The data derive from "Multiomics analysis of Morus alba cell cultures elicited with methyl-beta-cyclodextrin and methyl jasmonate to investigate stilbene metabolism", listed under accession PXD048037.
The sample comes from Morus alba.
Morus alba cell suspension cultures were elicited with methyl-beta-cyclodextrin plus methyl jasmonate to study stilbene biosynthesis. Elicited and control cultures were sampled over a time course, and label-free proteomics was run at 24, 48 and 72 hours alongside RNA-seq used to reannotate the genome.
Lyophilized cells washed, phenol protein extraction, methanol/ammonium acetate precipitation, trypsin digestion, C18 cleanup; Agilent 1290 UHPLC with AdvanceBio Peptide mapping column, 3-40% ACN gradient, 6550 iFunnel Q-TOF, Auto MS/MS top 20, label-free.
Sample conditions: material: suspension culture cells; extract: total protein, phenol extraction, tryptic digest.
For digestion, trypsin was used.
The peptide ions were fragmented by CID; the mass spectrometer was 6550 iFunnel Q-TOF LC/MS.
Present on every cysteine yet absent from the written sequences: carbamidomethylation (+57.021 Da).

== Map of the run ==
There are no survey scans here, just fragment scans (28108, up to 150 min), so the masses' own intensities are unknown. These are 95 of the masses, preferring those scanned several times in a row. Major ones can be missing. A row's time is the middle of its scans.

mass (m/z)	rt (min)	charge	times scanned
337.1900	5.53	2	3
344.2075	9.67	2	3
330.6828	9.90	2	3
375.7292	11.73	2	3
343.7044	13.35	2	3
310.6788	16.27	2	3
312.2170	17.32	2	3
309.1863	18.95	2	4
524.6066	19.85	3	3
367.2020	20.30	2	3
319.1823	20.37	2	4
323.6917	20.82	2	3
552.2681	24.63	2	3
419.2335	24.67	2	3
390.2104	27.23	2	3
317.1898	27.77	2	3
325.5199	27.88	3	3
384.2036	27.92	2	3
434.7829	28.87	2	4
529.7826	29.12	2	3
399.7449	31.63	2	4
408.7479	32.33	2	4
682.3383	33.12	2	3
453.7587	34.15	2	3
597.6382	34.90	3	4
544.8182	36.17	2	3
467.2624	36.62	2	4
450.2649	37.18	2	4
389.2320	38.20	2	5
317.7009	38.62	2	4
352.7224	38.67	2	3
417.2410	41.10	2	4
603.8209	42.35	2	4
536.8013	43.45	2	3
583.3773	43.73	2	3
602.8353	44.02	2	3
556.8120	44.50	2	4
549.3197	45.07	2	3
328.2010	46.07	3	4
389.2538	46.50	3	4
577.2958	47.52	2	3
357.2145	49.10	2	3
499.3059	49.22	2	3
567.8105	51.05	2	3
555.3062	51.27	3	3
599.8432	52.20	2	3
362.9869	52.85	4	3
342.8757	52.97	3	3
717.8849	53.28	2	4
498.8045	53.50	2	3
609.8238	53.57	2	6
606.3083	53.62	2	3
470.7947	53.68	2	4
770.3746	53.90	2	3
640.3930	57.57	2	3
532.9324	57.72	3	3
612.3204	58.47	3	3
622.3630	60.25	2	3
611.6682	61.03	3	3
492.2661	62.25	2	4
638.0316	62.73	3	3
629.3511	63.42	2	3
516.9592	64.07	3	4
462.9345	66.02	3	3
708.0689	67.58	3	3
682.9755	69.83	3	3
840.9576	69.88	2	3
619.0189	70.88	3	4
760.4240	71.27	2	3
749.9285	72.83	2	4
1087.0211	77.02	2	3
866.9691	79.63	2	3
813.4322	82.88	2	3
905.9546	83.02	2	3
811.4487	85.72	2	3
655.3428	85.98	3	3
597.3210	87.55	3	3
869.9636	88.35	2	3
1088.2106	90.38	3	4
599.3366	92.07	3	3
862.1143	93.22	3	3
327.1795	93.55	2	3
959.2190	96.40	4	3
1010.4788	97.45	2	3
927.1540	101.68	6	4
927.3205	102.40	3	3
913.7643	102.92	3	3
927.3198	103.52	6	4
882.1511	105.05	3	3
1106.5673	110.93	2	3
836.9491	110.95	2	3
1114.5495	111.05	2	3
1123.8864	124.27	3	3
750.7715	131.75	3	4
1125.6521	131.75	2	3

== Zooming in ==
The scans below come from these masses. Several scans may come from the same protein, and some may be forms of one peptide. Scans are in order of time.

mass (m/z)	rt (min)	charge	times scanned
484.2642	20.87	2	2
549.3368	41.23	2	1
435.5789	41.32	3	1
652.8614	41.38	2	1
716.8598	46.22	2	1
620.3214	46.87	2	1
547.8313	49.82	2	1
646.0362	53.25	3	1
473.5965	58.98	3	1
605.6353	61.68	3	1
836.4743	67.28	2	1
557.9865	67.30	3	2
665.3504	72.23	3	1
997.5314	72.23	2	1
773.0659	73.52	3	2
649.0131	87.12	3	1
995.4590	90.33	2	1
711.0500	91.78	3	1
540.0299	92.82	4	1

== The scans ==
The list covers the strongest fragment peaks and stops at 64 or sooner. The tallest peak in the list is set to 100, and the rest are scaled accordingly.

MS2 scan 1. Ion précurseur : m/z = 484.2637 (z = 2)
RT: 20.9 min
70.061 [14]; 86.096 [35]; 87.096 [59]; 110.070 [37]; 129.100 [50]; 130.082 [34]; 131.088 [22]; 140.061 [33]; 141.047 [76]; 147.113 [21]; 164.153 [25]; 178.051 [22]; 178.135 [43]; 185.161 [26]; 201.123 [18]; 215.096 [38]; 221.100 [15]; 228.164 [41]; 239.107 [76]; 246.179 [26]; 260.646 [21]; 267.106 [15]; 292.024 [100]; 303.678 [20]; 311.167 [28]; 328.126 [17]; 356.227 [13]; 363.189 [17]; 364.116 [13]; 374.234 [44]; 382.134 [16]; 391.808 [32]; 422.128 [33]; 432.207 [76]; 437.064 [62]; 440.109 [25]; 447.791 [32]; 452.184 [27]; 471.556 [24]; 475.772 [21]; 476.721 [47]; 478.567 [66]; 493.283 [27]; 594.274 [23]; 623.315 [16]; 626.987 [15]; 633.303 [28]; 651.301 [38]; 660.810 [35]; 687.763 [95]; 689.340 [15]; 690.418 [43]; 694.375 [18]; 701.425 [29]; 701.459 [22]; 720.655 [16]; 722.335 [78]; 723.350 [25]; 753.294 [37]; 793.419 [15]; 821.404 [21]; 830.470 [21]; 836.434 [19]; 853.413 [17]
Best match: HEDIVGAVK - 99%
Protein: mitochondrial processing peptidase (L484_021009, W9QID6, Morus notabilis)
Identified fragments: 86.096 [imm. L/I], 110.070 [imm. H], 129.100 [y1-H2O+], 147.113 [y1+], 239.107 [b4-H2O++], 246.179 [y2+], 267.106 [b2+], 356.227 [y4-H2O+], 364.116 [b3-H2O+], 374.234 [y4+], 382.134 [b3+], 594.274 [b5+], 633.303 [b6-H2O+], 651.301 [b6+], 701.425 [y7+], 722.335 [b7+], 821.404 [b8+], 830.470 [y8+]

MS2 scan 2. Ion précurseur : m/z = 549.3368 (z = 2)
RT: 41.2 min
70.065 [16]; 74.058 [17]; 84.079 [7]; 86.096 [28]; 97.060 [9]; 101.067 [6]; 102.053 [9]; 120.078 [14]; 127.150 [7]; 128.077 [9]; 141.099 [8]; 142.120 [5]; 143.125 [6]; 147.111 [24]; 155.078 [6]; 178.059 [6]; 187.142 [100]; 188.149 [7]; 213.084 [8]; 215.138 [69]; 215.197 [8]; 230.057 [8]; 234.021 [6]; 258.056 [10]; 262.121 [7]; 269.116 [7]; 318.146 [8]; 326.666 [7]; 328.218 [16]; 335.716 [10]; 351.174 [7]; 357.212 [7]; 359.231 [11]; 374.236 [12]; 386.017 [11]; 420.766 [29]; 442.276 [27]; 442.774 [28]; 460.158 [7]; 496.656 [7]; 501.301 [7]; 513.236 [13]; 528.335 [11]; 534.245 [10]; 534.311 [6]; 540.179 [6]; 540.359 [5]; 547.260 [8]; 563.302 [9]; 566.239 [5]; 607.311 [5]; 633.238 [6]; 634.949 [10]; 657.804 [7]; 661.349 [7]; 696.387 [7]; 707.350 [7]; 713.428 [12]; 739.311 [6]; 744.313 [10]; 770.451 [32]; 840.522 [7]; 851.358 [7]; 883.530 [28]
Best match: TILGPAK[Carbamyl]NIK - 85%
Protein: mitochondrial processing peptidase (L484_021009, W9QID6, Morus notabilis)
Identified fragments: 70.065 [imm. P], 74.058 [a1+], 84.079 [imm. K-NH3], 86.096 [imm. L/I], 147.111 [y1+], 187.142 [a2+], 215.138 [b2+], 328.218 [b3+], 357.212 [y6++], 374.236 [y3+], 442.276 [y8++], 442.774 [y8++ isotope], 696.387 [y6-NH3+], 713.428 [y6+], 770.451 [y7+], 883.530 [y8+]

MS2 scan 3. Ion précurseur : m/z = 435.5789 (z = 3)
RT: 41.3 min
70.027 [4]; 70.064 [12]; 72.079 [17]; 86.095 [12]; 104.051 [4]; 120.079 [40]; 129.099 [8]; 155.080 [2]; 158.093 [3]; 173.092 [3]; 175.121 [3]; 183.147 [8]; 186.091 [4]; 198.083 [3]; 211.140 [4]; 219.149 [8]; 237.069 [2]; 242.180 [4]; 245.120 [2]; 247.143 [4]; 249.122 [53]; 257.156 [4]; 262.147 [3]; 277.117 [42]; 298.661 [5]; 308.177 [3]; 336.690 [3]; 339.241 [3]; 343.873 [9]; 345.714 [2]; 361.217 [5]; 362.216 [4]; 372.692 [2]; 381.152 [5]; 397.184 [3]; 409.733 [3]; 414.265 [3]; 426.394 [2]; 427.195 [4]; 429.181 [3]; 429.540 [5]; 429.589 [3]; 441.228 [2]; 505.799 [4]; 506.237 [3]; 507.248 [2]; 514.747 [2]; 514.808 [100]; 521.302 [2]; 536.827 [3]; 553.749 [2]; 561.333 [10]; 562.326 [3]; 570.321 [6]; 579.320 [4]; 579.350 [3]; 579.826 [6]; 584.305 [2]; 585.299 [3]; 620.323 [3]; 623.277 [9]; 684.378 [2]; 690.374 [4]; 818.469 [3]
Best match: FEPIKESIVSR - 99%
Protein: Thiamine thiazole synthase, chloroplastic (THI1, W9S2E9, Morus notabilis)
Identified fragments: 70.064 [imm. P], 72.079 [imm. V], 86.095 [imm. L/I], 120.079 [imm. F], 158.093 [y1-NH3+], 175.121 [y1+], 245.120 [y2-NH3+], 249.122 [a2+], 262.147 [y2+], 277.117 [b2+], 308.177 [b5++], 336.690 [y6-H2O++], 361.217 [y3+], 409.733 [y7++], 505.799 [y9-H2O++], 514.808 [y9++], 561.333 [y5+], 570.321 [y10-H2O++], 579.320 [y10++], 579.826 [y10++ isotope], 690.374 [y6+], 818.469 [y7+]

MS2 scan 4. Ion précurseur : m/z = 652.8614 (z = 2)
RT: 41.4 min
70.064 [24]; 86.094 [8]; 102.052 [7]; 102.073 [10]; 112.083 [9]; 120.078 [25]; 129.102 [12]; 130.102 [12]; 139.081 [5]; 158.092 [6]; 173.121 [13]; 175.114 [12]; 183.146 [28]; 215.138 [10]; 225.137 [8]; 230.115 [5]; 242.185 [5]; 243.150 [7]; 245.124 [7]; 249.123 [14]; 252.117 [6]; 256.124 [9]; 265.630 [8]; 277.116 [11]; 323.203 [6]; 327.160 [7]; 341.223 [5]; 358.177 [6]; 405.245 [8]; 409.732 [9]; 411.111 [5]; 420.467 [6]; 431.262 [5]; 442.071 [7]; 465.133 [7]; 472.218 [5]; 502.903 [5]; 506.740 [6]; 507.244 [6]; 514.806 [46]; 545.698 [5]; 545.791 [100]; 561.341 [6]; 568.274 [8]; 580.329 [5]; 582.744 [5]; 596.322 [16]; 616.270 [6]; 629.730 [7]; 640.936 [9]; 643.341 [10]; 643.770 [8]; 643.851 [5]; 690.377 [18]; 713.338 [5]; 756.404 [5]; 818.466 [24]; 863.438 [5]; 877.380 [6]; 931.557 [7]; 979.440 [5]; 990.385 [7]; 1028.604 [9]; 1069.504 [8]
Same neutral mass as scan 3, at another charge and at about the same time. Recurring here: scan 3's b2+, y5+, y6+, y7+ and y9++.
Best match: FEPIKESIVSR - 99%
Protein: Thiamine thiazole synthase, chloroplastic (THI1, W9S2E9, Morus notabilis)
Identified fragments: 70.064 [imm. P], 86.094 [imm. L/I], 120.078 [imm. F], 158.092 [y1-NH3+], 245.124 [y2-NH3+], 249.123 [a2+], 277.116 [b2+], 514.806 [y9++], 561.341 [y5+], 643.851 [p-H2O++], 690.377 [y6+], 818.466 [y7+], 931.557 [y8+], 1028.604 [y9+]

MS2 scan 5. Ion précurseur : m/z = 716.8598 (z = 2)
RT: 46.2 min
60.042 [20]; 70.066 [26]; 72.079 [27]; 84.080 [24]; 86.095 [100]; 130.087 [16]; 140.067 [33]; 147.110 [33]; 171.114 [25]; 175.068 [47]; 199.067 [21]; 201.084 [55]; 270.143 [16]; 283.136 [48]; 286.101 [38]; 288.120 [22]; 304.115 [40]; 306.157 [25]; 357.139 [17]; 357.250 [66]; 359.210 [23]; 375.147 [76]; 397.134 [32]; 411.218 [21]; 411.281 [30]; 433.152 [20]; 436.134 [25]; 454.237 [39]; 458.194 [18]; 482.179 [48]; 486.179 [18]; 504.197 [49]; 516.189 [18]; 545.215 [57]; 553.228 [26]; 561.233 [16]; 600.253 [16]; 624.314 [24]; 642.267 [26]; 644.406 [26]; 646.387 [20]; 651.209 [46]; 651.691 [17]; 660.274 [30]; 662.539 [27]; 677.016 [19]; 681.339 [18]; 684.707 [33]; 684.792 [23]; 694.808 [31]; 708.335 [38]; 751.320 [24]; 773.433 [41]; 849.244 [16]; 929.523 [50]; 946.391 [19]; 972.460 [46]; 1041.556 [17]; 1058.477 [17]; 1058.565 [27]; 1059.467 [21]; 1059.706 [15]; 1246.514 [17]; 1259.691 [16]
Best match: SSEAEGVESSLPLK - 99%
Protein: Uncharacterized protein (L484_018552, W9R2R5, Morus notabilis)
Identified fragments: 70.066 [imm. P], 72.079 [imm. V], 84.080 [imm. K-NH3], 86.095 [imm. L/I], 130.087 [y1-NH3+], 147.110 [y1+], 175.068 [b2+], 201.084 [int. EA], 286.101 [b3-H2O+], 304.115 [b3+], 357.139 [b4-H2O+], 357.250 [y3+], 375.147 [b4+], 486.179 [b5-H2O+], 504.197 [b5+], 642.267 [b7-H2O+], 644.406 [y6+], 660.274 [b7+], 708.335 [p-NH3++], 773.433 [y7+], 929.523 [y9+], 1041.556 [y10-NH3+], 1058.477 [b11-H2O+], 1058.565 [y10+]

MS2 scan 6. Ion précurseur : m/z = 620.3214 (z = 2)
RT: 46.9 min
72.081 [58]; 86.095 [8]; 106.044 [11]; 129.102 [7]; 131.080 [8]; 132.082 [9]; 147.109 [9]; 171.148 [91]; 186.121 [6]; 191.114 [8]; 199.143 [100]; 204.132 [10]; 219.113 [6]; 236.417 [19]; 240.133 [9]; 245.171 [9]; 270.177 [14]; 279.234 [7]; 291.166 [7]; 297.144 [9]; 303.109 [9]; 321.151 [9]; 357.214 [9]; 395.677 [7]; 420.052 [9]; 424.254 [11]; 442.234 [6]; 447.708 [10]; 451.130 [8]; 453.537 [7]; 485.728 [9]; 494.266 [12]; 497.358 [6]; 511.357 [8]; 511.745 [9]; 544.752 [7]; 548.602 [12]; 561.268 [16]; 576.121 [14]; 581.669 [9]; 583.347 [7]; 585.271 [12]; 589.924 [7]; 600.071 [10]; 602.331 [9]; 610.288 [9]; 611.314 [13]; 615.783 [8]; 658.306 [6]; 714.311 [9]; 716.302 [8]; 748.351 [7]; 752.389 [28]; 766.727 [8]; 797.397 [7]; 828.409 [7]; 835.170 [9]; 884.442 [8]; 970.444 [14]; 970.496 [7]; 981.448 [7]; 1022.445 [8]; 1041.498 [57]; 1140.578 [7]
Best match: VVASMFNTVSGK - 99%
Protein: a variant or close relative of UDP-glucose 6-dehydrogenase (L484_021004, W9R4P1, Morus notabilis)
Identified fragments: 72.081 [imm. V], 129.102 [y1-H2O+], 171.148 [a2+], 186.121 [y2-H2O+], 199.143 [b2+], 204.132 [y2+], 270.177 [b3+], 291.166 [y3+], 357.214 [b4+], 485.728 [y9++], 611.314 [p-H2O++], 752.389 [y7+], 970.444 [y9+], 1041.498 [y10+], 1140.578 [y11+]

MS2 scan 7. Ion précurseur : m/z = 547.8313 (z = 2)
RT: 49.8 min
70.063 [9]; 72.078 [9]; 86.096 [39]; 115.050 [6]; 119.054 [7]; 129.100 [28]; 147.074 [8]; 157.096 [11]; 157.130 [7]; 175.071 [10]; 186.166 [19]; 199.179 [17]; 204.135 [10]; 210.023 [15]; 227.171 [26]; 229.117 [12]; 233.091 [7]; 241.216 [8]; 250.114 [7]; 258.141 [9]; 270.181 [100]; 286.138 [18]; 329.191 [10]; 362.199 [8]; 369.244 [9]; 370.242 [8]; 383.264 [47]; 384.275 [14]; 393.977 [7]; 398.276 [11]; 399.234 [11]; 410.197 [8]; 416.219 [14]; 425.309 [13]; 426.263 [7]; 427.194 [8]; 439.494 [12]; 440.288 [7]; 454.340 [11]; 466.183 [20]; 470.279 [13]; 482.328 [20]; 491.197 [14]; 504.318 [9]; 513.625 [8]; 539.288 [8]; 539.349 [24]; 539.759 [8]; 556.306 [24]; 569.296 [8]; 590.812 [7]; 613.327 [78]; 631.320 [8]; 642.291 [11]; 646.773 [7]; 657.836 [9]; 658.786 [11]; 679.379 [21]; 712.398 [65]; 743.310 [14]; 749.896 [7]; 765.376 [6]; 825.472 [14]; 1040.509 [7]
Best match: GVLLVGPPGTGK - 99%
Protein: ATP-dependent zinc metalloprotease FTSH 2 (L484_021363, W9RHR9, Morus notabilis)
Identified fragments: 70.063 [imm. P], 72.078 [imm. V], 86.096 [imm. L/I], 129.100 [a2+], 157.096 [b2+], 204.135 [y2+], 270.181 [b3+], 362.199 [y4+], 383.264 [b4+], 425.309 [int. VLLV], 482.328 [b5+], 539.288 [y6-NH3+], 539.349 [b6+], 556.306 [y6+], 613.327 [y7+], 712.398 [y8+], 825.472 [y9+]

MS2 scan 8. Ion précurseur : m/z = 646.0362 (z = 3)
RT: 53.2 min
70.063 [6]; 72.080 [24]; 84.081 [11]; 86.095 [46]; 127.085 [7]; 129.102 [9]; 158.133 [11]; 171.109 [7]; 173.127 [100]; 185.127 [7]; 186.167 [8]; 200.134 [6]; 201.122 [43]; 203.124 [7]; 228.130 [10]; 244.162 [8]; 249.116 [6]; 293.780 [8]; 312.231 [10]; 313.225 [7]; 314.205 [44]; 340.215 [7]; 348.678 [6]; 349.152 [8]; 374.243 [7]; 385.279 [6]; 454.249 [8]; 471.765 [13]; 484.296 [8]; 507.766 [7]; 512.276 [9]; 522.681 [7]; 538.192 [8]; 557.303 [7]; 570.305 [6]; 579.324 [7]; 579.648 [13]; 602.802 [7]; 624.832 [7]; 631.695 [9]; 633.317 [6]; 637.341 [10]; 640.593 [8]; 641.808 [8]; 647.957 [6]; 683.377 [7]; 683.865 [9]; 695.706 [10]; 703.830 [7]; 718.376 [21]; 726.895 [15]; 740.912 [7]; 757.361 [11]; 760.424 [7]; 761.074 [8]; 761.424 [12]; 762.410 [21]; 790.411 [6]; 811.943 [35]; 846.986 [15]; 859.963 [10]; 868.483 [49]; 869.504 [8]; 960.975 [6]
Best match: TVIVASGAVKHEDIVGAVK[Carbamyl] - 35%
Protein: mitochondrial processing peptidase (L484_021009, W9QID6, Morus notabilis), if the peptide is right
Identified fragments: 72.080 [imm. V], 84.081 [imm. K-NH3], 86.095 [imm. L/I], 173.127 [a2+], 201.122 [b2+], 314.205 [b3+], 579.324 [y17+++], 683.377 [y13++], 718.376 [y14-NH3++], 726.895 [y14++], 760.424 [b15++], 762.410 [y15++], 811.943 [y16++], 859.963 [y17-NH3++], 868.483 [y17++]

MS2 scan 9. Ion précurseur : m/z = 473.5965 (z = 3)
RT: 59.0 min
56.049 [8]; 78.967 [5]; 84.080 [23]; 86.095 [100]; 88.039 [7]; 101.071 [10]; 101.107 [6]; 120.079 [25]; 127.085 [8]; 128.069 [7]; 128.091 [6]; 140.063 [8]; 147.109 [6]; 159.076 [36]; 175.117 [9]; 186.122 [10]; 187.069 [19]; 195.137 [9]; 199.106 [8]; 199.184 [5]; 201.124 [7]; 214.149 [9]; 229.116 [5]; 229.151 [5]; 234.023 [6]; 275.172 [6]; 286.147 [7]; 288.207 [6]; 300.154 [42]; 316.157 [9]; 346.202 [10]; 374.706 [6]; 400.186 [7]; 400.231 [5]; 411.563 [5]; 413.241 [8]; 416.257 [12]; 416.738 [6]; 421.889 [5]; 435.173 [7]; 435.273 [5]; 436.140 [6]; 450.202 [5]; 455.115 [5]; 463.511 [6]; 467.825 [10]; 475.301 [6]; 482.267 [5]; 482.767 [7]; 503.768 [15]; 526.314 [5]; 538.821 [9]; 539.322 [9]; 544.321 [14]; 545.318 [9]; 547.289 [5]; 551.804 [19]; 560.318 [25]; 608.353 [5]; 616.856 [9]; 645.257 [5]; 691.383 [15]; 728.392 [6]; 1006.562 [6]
Best match: ADILDSALLRPGR and a sodium ion in place of a proton (+21.982 Da), position not fixed by the fragments - 40%
Protein: ATP-dependent zinc metalloprotease FTSH 2 (L484_021363, W9RHR9, Morus notabilis), if the peptide is right
Identified fragments: 86.095 [imm. L/I], 88.039 [imm. D], 159.076 [a2+], 175.117 [y1+], 187.069 [b2+], 201.124 [int. DI-CO], 229.116 [int. DI], 300.154 [b3+], 413.241 [b4+], 435.273 [y8++], 503.768 [y9++], 551.804 [y10-NH3++], 560.318 [y10++], 608.353 [y11-NH3++], 616.856 [y11++]

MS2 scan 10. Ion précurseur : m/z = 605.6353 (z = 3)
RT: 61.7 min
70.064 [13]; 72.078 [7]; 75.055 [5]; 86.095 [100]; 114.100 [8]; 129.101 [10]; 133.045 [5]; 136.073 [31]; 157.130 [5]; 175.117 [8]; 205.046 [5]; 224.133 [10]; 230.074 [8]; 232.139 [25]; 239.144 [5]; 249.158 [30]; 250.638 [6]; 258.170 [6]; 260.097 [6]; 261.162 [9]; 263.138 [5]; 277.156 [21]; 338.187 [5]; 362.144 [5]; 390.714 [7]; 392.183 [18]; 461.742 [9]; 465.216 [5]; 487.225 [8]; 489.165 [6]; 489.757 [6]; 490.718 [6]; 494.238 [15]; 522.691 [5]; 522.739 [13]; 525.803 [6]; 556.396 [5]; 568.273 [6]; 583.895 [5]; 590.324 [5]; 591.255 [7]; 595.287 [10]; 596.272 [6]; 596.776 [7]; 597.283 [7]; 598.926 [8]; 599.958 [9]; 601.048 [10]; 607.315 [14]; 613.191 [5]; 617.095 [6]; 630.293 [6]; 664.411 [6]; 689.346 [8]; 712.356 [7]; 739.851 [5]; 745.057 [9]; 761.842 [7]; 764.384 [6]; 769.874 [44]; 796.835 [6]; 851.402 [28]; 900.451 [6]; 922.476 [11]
Best match: IYDNMQKPAFIFDGR - 99%
Protein: UDP-glucose 6-dehydrogenase (L484_021004, W9R4P1, Morus notabilis)
Identified fragments: 70.064 [imm. P], 86.095 [imm. L/I], 136.073 [imm. Y], 175.117 [y1+], 232.139 [y2+], 249.158 [a2+], 277.156 [b2+], 392.183 [b3+], 461.742 [y8++], 487.225 [b8-NH3++], 494.238 [y4+], 522.739 [b9-NH3++], 596.272 [b10-NH3++], 596.776 [b10-NH3++ isotope], 597.283 [b10-NH3++ 2nd isotope], 599.958 [p-NH3+++], 607.315 [y5+], 712.356 [y12++], 769.874 [y13++], 851.402 [y14++], 922.476 [y8+]

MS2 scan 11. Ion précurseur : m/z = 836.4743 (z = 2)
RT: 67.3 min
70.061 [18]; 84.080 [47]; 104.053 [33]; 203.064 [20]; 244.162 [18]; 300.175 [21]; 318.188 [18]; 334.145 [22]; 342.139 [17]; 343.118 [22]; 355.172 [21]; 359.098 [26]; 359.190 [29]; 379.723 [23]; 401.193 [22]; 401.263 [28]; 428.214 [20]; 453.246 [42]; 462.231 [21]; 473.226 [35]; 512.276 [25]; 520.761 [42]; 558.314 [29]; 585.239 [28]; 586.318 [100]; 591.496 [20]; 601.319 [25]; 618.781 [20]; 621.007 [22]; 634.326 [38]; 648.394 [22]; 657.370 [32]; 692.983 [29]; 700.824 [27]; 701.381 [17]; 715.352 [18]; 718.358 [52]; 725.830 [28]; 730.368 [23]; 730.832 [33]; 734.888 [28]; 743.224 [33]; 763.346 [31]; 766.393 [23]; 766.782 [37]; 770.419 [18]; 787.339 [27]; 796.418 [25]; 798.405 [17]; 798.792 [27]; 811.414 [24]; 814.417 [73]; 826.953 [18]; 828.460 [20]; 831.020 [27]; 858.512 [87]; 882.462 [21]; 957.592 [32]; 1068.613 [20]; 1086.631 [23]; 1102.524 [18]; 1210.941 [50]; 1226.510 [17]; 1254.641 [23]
Best match: TGISNIEVPITFRPK - 99%
Protein: Late embryogenesis abundant protein Lea14-A (L484_020339, W9RF40, Morus notabilis)
Identified fragments: 84.080 [imm. K-NH3], 244.162 [y2+], 359.190 [b4+], 473.226 [b5+], 586.318 [b6+], 648.394 [y5+], 657.370 [y11++], 715.352 [b7+], 796.418 [b8-H2O+], 814.417 [b8+], 858.512 [y7+], 957.592 [y8+], 1068.613 [y9-H2O+], 1086.631 [y9+], 1254.641 [b12-H2O+]

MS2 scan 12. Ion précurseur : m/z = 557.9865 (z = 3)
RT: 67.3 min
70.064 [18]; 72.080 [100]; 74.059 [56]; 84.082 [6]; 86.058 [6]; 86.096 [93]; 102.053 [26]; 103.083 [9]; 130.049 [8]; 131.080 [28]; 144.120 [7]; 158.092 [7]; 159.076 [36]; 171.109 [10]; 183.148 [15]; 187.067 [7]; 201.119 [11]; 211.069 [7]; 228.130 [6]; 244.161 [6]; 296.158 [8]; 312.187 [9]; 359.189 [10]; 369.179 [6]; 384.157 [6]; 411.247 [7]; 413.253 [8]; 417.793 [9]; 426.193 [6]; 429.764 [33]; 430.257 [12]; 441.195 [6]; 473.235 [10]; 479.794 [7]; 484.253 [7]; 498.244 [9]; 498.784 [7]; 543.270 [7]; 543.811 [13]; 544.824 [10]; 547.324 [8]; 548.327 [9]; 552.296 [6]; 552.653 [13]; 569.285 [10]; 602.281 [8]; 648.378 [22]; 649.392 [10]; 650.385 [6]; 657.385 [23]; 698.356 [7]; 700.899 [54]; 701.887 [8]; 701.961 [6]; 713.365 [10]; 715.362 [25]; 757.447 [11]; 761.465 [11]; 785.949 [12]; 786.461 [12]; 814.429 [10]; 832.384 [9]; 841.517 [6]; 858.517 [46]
The same neutral mass as scan 11, at another charge and at about the same time. Shared peaks include that scan's b4+, b5+, b7+, b8+, y2+, y5+, y7+ and y11++.
Best match: TGISNIEVPITFRPK - 99%
Protein: Late embryogenesis abundant protein Lea14-A (L484_020339, W9RF40, Morus notabilis)
Identified fragments: 70.064 [imm. P], 72.080 [imm. V], 74.059 [y1++], 84.082 [imm. K-NH3], 86.096 [imm. L/I], 131.080 [a2+], 159.076 [b2+], 244.161 [y2+], 359.189 [b4+], 429.764 [y7++], 473.235 [b5+], 543.811 [y9++], 547.324 [y4+], 569.285 [b6-NH3+], 648.378 [y5+], 657.385 [y11++], 700.899 [y12++], 715.362 [b7+], 757.447 [y13++], 761.465 [y6+], 785.949 [y14++], 814.429 [b8+], 858.517 [y7+]

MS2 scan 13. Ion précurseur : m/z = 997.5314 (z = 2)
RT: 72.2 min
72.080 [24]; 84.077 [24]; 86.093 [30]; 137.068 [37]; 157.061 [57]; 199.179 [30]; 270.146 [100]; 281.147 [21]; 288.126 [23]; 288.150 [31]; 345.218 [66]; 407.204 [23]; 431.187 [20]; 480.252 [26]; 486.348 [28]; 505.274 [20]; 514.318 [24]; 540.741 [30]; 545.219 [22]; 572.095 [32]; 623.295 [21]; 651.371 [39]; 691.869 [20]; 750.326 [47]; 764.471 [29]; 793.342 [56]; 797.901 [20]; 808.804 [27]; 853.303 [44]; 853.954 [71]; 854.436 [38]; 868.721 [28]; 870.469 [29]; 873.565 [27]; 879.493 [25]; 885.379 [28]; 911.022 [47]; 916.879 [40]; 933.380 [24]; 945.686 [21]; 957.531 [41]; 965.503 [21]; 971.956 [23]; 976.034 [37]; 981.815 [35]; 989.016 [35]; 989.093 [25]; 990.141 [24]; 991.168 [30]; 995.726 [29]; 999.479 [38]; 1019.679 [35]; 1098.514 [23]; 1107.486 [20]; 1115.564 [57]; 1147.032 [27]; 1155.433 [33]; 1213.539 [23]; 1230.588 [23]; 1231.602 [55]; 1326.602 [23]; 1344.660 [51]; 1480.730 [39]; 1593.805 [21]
Best match: SSLLLHIDGTSPIAEDIGR - 90%
Protein: mitochondrial processing peptidase (L484_021009, W9QID6, Morus notabilis)
Identified fragments: 86.093 [imm. L/I], 157.061 [b2-H2O+], 270.146 [b3-H2O+], 288.150 [b3+], 345.218 [y3+], 514.318 [b5+], 651.371 [b6+], 764.471 [b7+], 853.954 [y16++], 870.469 [y8+], 879.493 [b8+], 989.016 [p-NH3++], 1115.564 [y11+], 1213.539 [y12-NH3+], 1230.588 [y12+], 1480.730 [y14+], 1593.805 [y15+]

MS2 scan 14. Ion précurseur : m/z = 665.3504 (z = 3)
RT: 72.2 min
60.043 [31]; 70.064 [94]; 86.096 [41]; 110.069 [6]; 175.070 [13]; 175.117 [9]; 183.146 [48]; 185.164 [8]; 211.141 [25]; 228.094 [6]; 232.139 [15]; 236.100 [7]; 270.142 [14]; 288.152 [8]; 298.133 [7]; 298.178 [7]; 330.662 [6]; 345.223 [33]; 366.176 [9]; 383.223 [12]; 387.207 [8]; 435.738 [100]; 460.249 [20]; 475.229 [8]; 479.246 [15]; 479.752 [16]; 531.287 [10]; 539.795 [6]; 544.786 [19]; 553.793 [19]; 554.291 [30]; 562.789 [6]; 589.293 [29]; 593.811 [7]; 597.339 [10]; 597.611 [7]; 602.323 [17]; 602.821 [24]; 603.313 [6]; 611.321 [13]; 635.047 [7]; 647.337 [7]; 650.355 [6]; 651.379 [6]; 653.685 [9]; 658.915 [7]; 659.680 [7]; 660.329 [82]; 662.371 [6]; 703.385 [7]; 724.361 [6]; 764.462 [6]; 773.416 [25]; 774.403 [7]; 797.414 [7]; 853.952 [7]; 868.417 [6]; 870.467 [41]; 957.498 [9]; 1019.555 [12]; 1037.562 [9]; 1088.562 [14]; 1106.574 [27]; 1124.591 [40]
Same neutral mass as scan 13, in a different charge state and at about the same time. The peaks in common include that scan's b3+, b6+, b7+, y3+, y8+ and y16++.
Best match: SSLLLHIDGTSPIAEDIGR - 90%
Protein: mitochondrial processing peptidase (L484_021009, W9QID6, Morus notabilis)
Identified fragments: 60.043 [a1+], 70.064 [imm. P], 86.096 [imm. L/I], 110.069 [imm. H], 175.070 [b2+], 175.117 [y1+], 211.141 [int. PI], 232.139 [y2+], 270.142 [b3-H2O+], 288.152 [b3+], 345.223 [y3+], 366.176 [int. HID], 383.223 [b4-H2O+], 387.207 [y7++], 435.738 [y8++], 460.249 [y4+], 479.246 [y9++], 479.752 [y9++ isotope], 553.793 [b11-H2O++], 589.293 [y5+], 602.323 [b12-H2O++], 602.821 [b12-H2O++ isotope], 611.321 [b12++], 651.379 [b6+], 659.680 [p-NH3+++], 660.329 [y6+], 703.385 [b14++], 764.462 [b7+], 773.416 [y7+], 797.414 [y15++], 853.952 [y16++], 870.467 [y8+], 957.498 [y9+], 1019.555 [b10-H2O+], 1037.562 [b10+], 1106.574 [b11-H2O+], 1124.591 [b11+]

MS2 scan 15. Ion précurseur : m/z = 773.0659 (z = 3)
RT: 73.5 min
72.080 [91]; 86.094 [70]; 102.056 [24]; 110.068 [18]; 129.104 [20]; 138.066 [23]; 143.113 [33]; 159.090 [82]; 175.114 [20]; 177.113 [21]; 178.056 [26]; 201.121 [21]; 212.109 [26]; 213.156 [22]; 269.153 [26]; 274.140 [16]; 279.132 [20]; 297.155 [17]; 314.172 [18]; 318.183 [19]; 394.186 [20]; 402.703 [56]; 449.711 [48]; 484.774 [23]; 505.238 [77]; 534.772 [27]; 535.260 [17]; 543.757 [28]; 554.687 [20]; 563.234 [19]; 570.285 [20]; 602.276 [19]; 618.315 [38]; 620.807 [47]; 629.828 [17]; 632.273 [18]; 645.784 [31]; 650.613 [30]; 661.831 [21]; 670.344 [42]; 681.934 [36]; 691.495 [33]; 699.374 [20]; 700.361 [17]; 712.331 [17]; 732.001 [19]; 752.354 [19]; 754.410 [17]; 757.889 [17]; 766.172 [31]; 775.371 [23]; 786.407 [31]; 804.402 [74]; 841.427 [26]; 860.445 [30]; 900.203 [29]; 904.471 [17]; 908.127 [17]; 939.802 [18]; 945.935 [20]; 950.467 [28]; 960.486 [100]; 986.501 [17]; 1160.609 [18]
Best match: VATESNLAAQTATVGVWIDAGSR - 90%
Protein: mitochondrial processing peptidase (L484_021009, W9QID6, Morus notabilis)
Identified fragments: 72.080 [imm. V], 86.094 [imm. L/I], 102.056 [imm. E], 159.090 [imm. W], 274.140 [int. TAT], 394.186 [y7-NH3++], 402.703 [y7++], 505.238 [y5+], 602.276 [b6+], 618.315 [y6+], 757.889 [y15-NH3++], 786.407 [b8+], 804.402 [y7+], 950.467 [y19-NH3++], 960.486 [y9+], 1160.609 [y11+]

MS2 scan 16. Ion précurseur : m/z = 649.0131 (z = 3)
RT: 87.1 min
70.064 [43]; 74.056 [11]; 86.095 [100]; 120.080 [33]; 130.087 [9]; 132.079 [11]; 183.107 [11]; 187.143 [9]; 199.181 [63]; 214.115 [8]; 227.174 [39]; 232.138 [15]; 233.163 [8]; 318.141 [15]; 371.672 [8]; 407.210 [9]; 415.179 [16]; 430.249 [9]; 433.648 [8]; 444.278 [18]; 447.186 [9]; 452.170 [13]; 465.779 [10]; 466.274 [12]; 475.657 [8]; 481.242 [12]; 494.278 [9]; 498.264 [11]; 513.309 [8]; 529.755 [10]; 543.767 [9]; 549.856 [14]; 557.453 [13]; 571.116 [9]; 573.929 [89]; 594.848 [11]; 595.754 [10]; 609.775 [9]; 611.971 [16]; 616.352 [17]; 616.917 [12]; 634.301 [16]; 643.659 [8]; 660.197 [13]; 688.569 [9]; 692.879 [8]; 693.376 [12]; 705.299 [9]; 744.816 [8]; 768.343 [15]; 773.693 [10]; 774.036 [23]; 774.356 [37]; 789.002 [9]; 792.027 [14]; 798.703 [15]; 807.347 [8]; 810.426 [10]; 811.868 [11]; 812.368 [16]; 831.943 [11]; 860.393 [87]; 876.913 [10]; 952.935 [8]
Best match: GNINVDTPFGAMKLPISK[Carbamyl] - 35%
Protein: Late embryogenesis abundant protein Lea14-A (L484_020339, W9RF40, Morus notabilis), if the peptide is right
Identified fragments: 70.064 [imm. P], 86.095 [imm. L/I], 120.080 [imm. F], 430.249 [y7++], 465.779 [y8++], 481.242 [b5-NH3+], 494.278 [y9++], 498.264 [b5+], 616.352 [y11++]

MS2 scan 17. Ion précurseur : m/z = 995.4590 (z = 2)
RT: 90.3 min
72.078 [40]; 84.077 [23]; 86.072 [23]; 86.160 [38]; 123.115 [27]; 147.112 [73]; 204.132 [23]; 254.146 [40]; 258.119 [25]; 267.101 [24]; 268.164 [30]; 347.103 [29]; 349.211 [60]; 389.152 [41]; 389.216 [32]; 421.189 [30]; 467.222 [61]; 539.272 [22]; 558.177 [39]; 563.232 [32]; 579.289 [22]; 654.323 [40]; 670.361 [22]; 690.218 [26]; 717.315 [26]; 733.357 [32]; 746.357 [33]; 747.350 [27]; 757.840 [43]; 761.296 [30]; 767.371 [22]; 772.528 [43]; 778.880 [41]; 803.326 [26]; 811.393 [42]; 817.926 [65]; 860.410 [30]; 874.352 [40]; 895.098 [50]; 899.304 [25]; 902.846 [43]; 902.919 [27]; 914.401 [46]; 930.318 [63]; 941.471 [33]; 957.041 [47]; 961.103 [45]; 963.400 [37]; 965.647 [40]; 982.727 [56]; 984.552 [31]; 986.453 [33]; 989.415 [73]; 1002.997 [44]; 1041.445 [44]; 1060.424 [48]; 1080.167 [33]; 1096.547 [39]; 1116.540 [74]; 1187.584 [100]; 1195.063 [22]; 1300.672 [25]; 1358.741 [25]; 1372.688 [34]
Best match: ADCLDDLAWAIMHETTK - 99%
Protein: mitochondrial processing peptidase (L484_021009, W9QID6, Morus notabilis)
Identified fragments: 147.112 [y1+], 347.103 [b3+], 349.211 [y3+], 389.152 [int. DCL], 746.357 [y6+], 803.326 [b7+], 874.352 [b8+], 986.453 [p-H2O++], 1060.424 [b9+], 1116.540 [y9+], 1187.584 [y10+], 1300.672 [y11+]

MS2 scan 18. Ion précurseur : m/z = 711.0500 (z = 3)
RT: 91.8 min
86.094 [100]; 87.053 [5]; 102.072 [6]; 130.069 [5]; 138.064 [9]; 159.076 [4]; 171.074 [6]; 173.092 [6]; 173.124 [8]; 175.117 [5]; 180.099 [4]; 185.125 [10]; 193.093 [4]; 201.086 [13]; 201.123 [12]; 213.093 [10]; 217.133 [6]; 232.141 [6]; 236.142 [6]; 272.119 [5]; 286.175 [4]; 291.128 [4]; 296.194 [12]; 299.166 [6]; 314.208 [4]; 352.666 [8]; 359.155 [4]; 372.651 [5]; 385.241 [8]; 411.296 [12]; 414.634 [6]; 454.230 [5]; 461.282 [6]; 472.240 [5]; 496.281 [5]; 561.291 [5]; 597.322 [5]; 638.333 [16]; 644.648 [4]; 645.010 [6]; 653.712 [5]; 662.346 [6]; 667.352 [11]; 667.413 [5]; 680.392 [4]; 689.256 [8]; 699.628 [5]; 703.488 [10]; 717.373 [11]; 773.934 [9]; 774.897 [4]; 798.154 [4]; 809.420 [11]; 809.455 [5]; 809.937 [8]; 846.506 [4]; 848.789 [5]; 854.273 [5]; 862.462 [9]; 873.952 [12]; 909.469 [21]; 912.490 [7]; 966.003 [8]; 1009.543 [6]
Best match: ISLAEALTGYTVHLTTLDGR - 99%
Protein: DnaJ homolog subfamily B member 13 (L484_010523, W9RHC9, Morus notabilis)
Identified fragments: 86.094 [imm. L/I], 159.076 [int. TG], 173.092 [int. AE-CO], 175.117 [y1+], 201.086 [int. AE], 201.123 [b2+], 232.141 [y2+], 286.175 [int. ALT], 296.194 [b3-H2O+], 314.208 [b3+], 385.241 [b4+], 496.281 [b5-H2O+], 561.291 [y5+], 638.333 [y11++], 662.346 [y6+], 680.392 [b7-H2O+], 717.373 [y13++], 809.420 [y15++], 873.952 [y16++], 909.469 [y17++], 912.490 [y8+], 966.003 [y18++], 1009.543 [y19++]

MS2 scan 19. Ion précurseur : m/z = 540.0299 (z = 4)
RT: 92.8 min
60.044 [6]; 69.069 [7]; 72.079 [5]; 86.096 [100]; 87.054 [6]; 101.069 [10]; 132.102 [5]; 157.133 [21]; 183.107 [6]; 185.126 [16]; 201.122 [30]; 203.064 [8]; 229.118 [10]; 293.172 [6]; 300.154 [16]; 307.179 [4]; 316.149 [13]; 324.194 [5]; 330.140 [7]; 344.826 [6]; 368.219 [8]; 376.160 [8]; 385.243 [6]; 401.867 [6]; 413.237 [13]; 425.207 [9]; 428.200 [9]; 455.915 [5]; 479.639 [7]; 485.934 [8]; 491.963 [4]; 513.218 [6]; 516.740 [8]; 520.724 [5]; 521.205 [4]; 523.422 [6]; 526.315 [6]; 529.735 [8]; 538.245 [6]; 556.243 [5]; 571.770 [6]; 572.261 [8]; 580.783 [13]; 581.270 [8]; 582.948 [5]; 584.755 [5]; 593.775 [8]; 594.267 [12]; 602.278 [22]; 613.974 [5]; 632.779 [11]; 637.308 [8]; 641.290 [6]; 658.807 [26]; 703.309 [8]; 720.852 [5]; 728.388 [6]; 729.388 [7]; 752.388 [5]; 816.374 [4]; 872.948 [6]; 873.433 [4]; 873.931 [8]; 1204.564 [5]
Best match: unknown

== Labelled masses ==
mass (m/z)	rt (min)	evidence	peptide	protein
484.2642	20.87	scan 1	HEDIVGAVK	mitochondrial processing peptidase (W9QID6)
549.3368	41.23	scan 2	TILGPAK[Carbamyl]NIK	mitochondrial processing peptidase (W9QID6)
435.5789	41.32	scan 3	FEPIKESIVSR	THI1
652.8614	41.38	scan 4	FEPIKESIVSR	THI1
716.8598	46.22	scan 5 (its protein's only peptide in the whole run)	SSEAEGVESSLPLK	Uncharacterized protein (W9R2R5) (rests on one peptide)
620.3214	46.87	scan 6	VVASMFNTVSGK	a variant or close relative of UDP-glucose 6-dehydrogenase (W9R4P1)
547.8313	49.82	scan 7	GVLLVGPPGTGK	ATP-dependent zinc metalloprotease FTSH 2 (W9RHR9)
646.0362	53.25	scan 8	TVIVASGAVKHEDIVGAVK[Carbamyl] (only a guess)	mitochondrial processing peptidase (W9QID6), if the peptide is right
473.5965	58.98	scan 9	ADILDSALLRPGR plus a sodium ion in place of a proton (+21.982 Da), site not determined (only a guess)	ATP-dependent zinc metalloprotease FTSH 2 (W9RHR9), if the peptide is right
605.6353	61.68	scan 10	IYDNMQKPAFIFDGR	UDP-glucose 6-dehydrogenase (W9R4P1)
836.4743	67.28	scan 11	TGISNIEVPITFRPK	Late embryogenesis abundant protein Lea14-A (W9RF40)
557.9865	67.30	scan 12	TGISNIEVPITFRPK	Late embryogenesis abundant protein Lea14-A (W9RF40)
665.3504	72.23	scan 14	SSLLLHIDGTSPIAEDIGR	mitochondrial processing peptidase (W9QID6)
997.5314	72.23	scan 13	SSLLLHIDGTSPIAEDIGR	mitochondrial processing peptidase (W9QID6)
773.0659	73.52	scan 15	VATESNLAAQTATVGVWIDAGSR	mitochondrial processing peptidase (W9QID6)
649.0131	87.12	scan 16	GNINVDTPFGAMKLPISK[Carbamyl] (only a guess)	Late embryogenesis abundant protein Lea14-A (W9RF40), if the peptide is right
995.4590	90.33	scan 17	ADCLDDLAWAIMHETTK	mitochondrial processing peptidase (W9QID6)
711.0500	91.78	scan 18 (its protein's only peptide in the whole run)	ISLAEALTGYTVHLTTLDGR	DnaJ homolog subfamily B member 13 (W9RHC9) (rests on one peptide)
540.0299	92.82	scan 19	no label	-

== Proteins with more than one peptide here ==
- Scans 1, 2, 13, 14, 15 and 17: 5 peptides of mitochondrial processing peptidase (L484_021009, W9QID6, Morus notabilis). These scans cover residues 111-133, 253-262, 292-300, 416-432 and 451-469 of its 534 residues. Scan 8 may belong here too.
- Scans 6 and 10: 2 peptides of UDP-glucose 6-dehydrogenase (L484_021004, W9R4P1, Morus notabilis) or of its close relatives.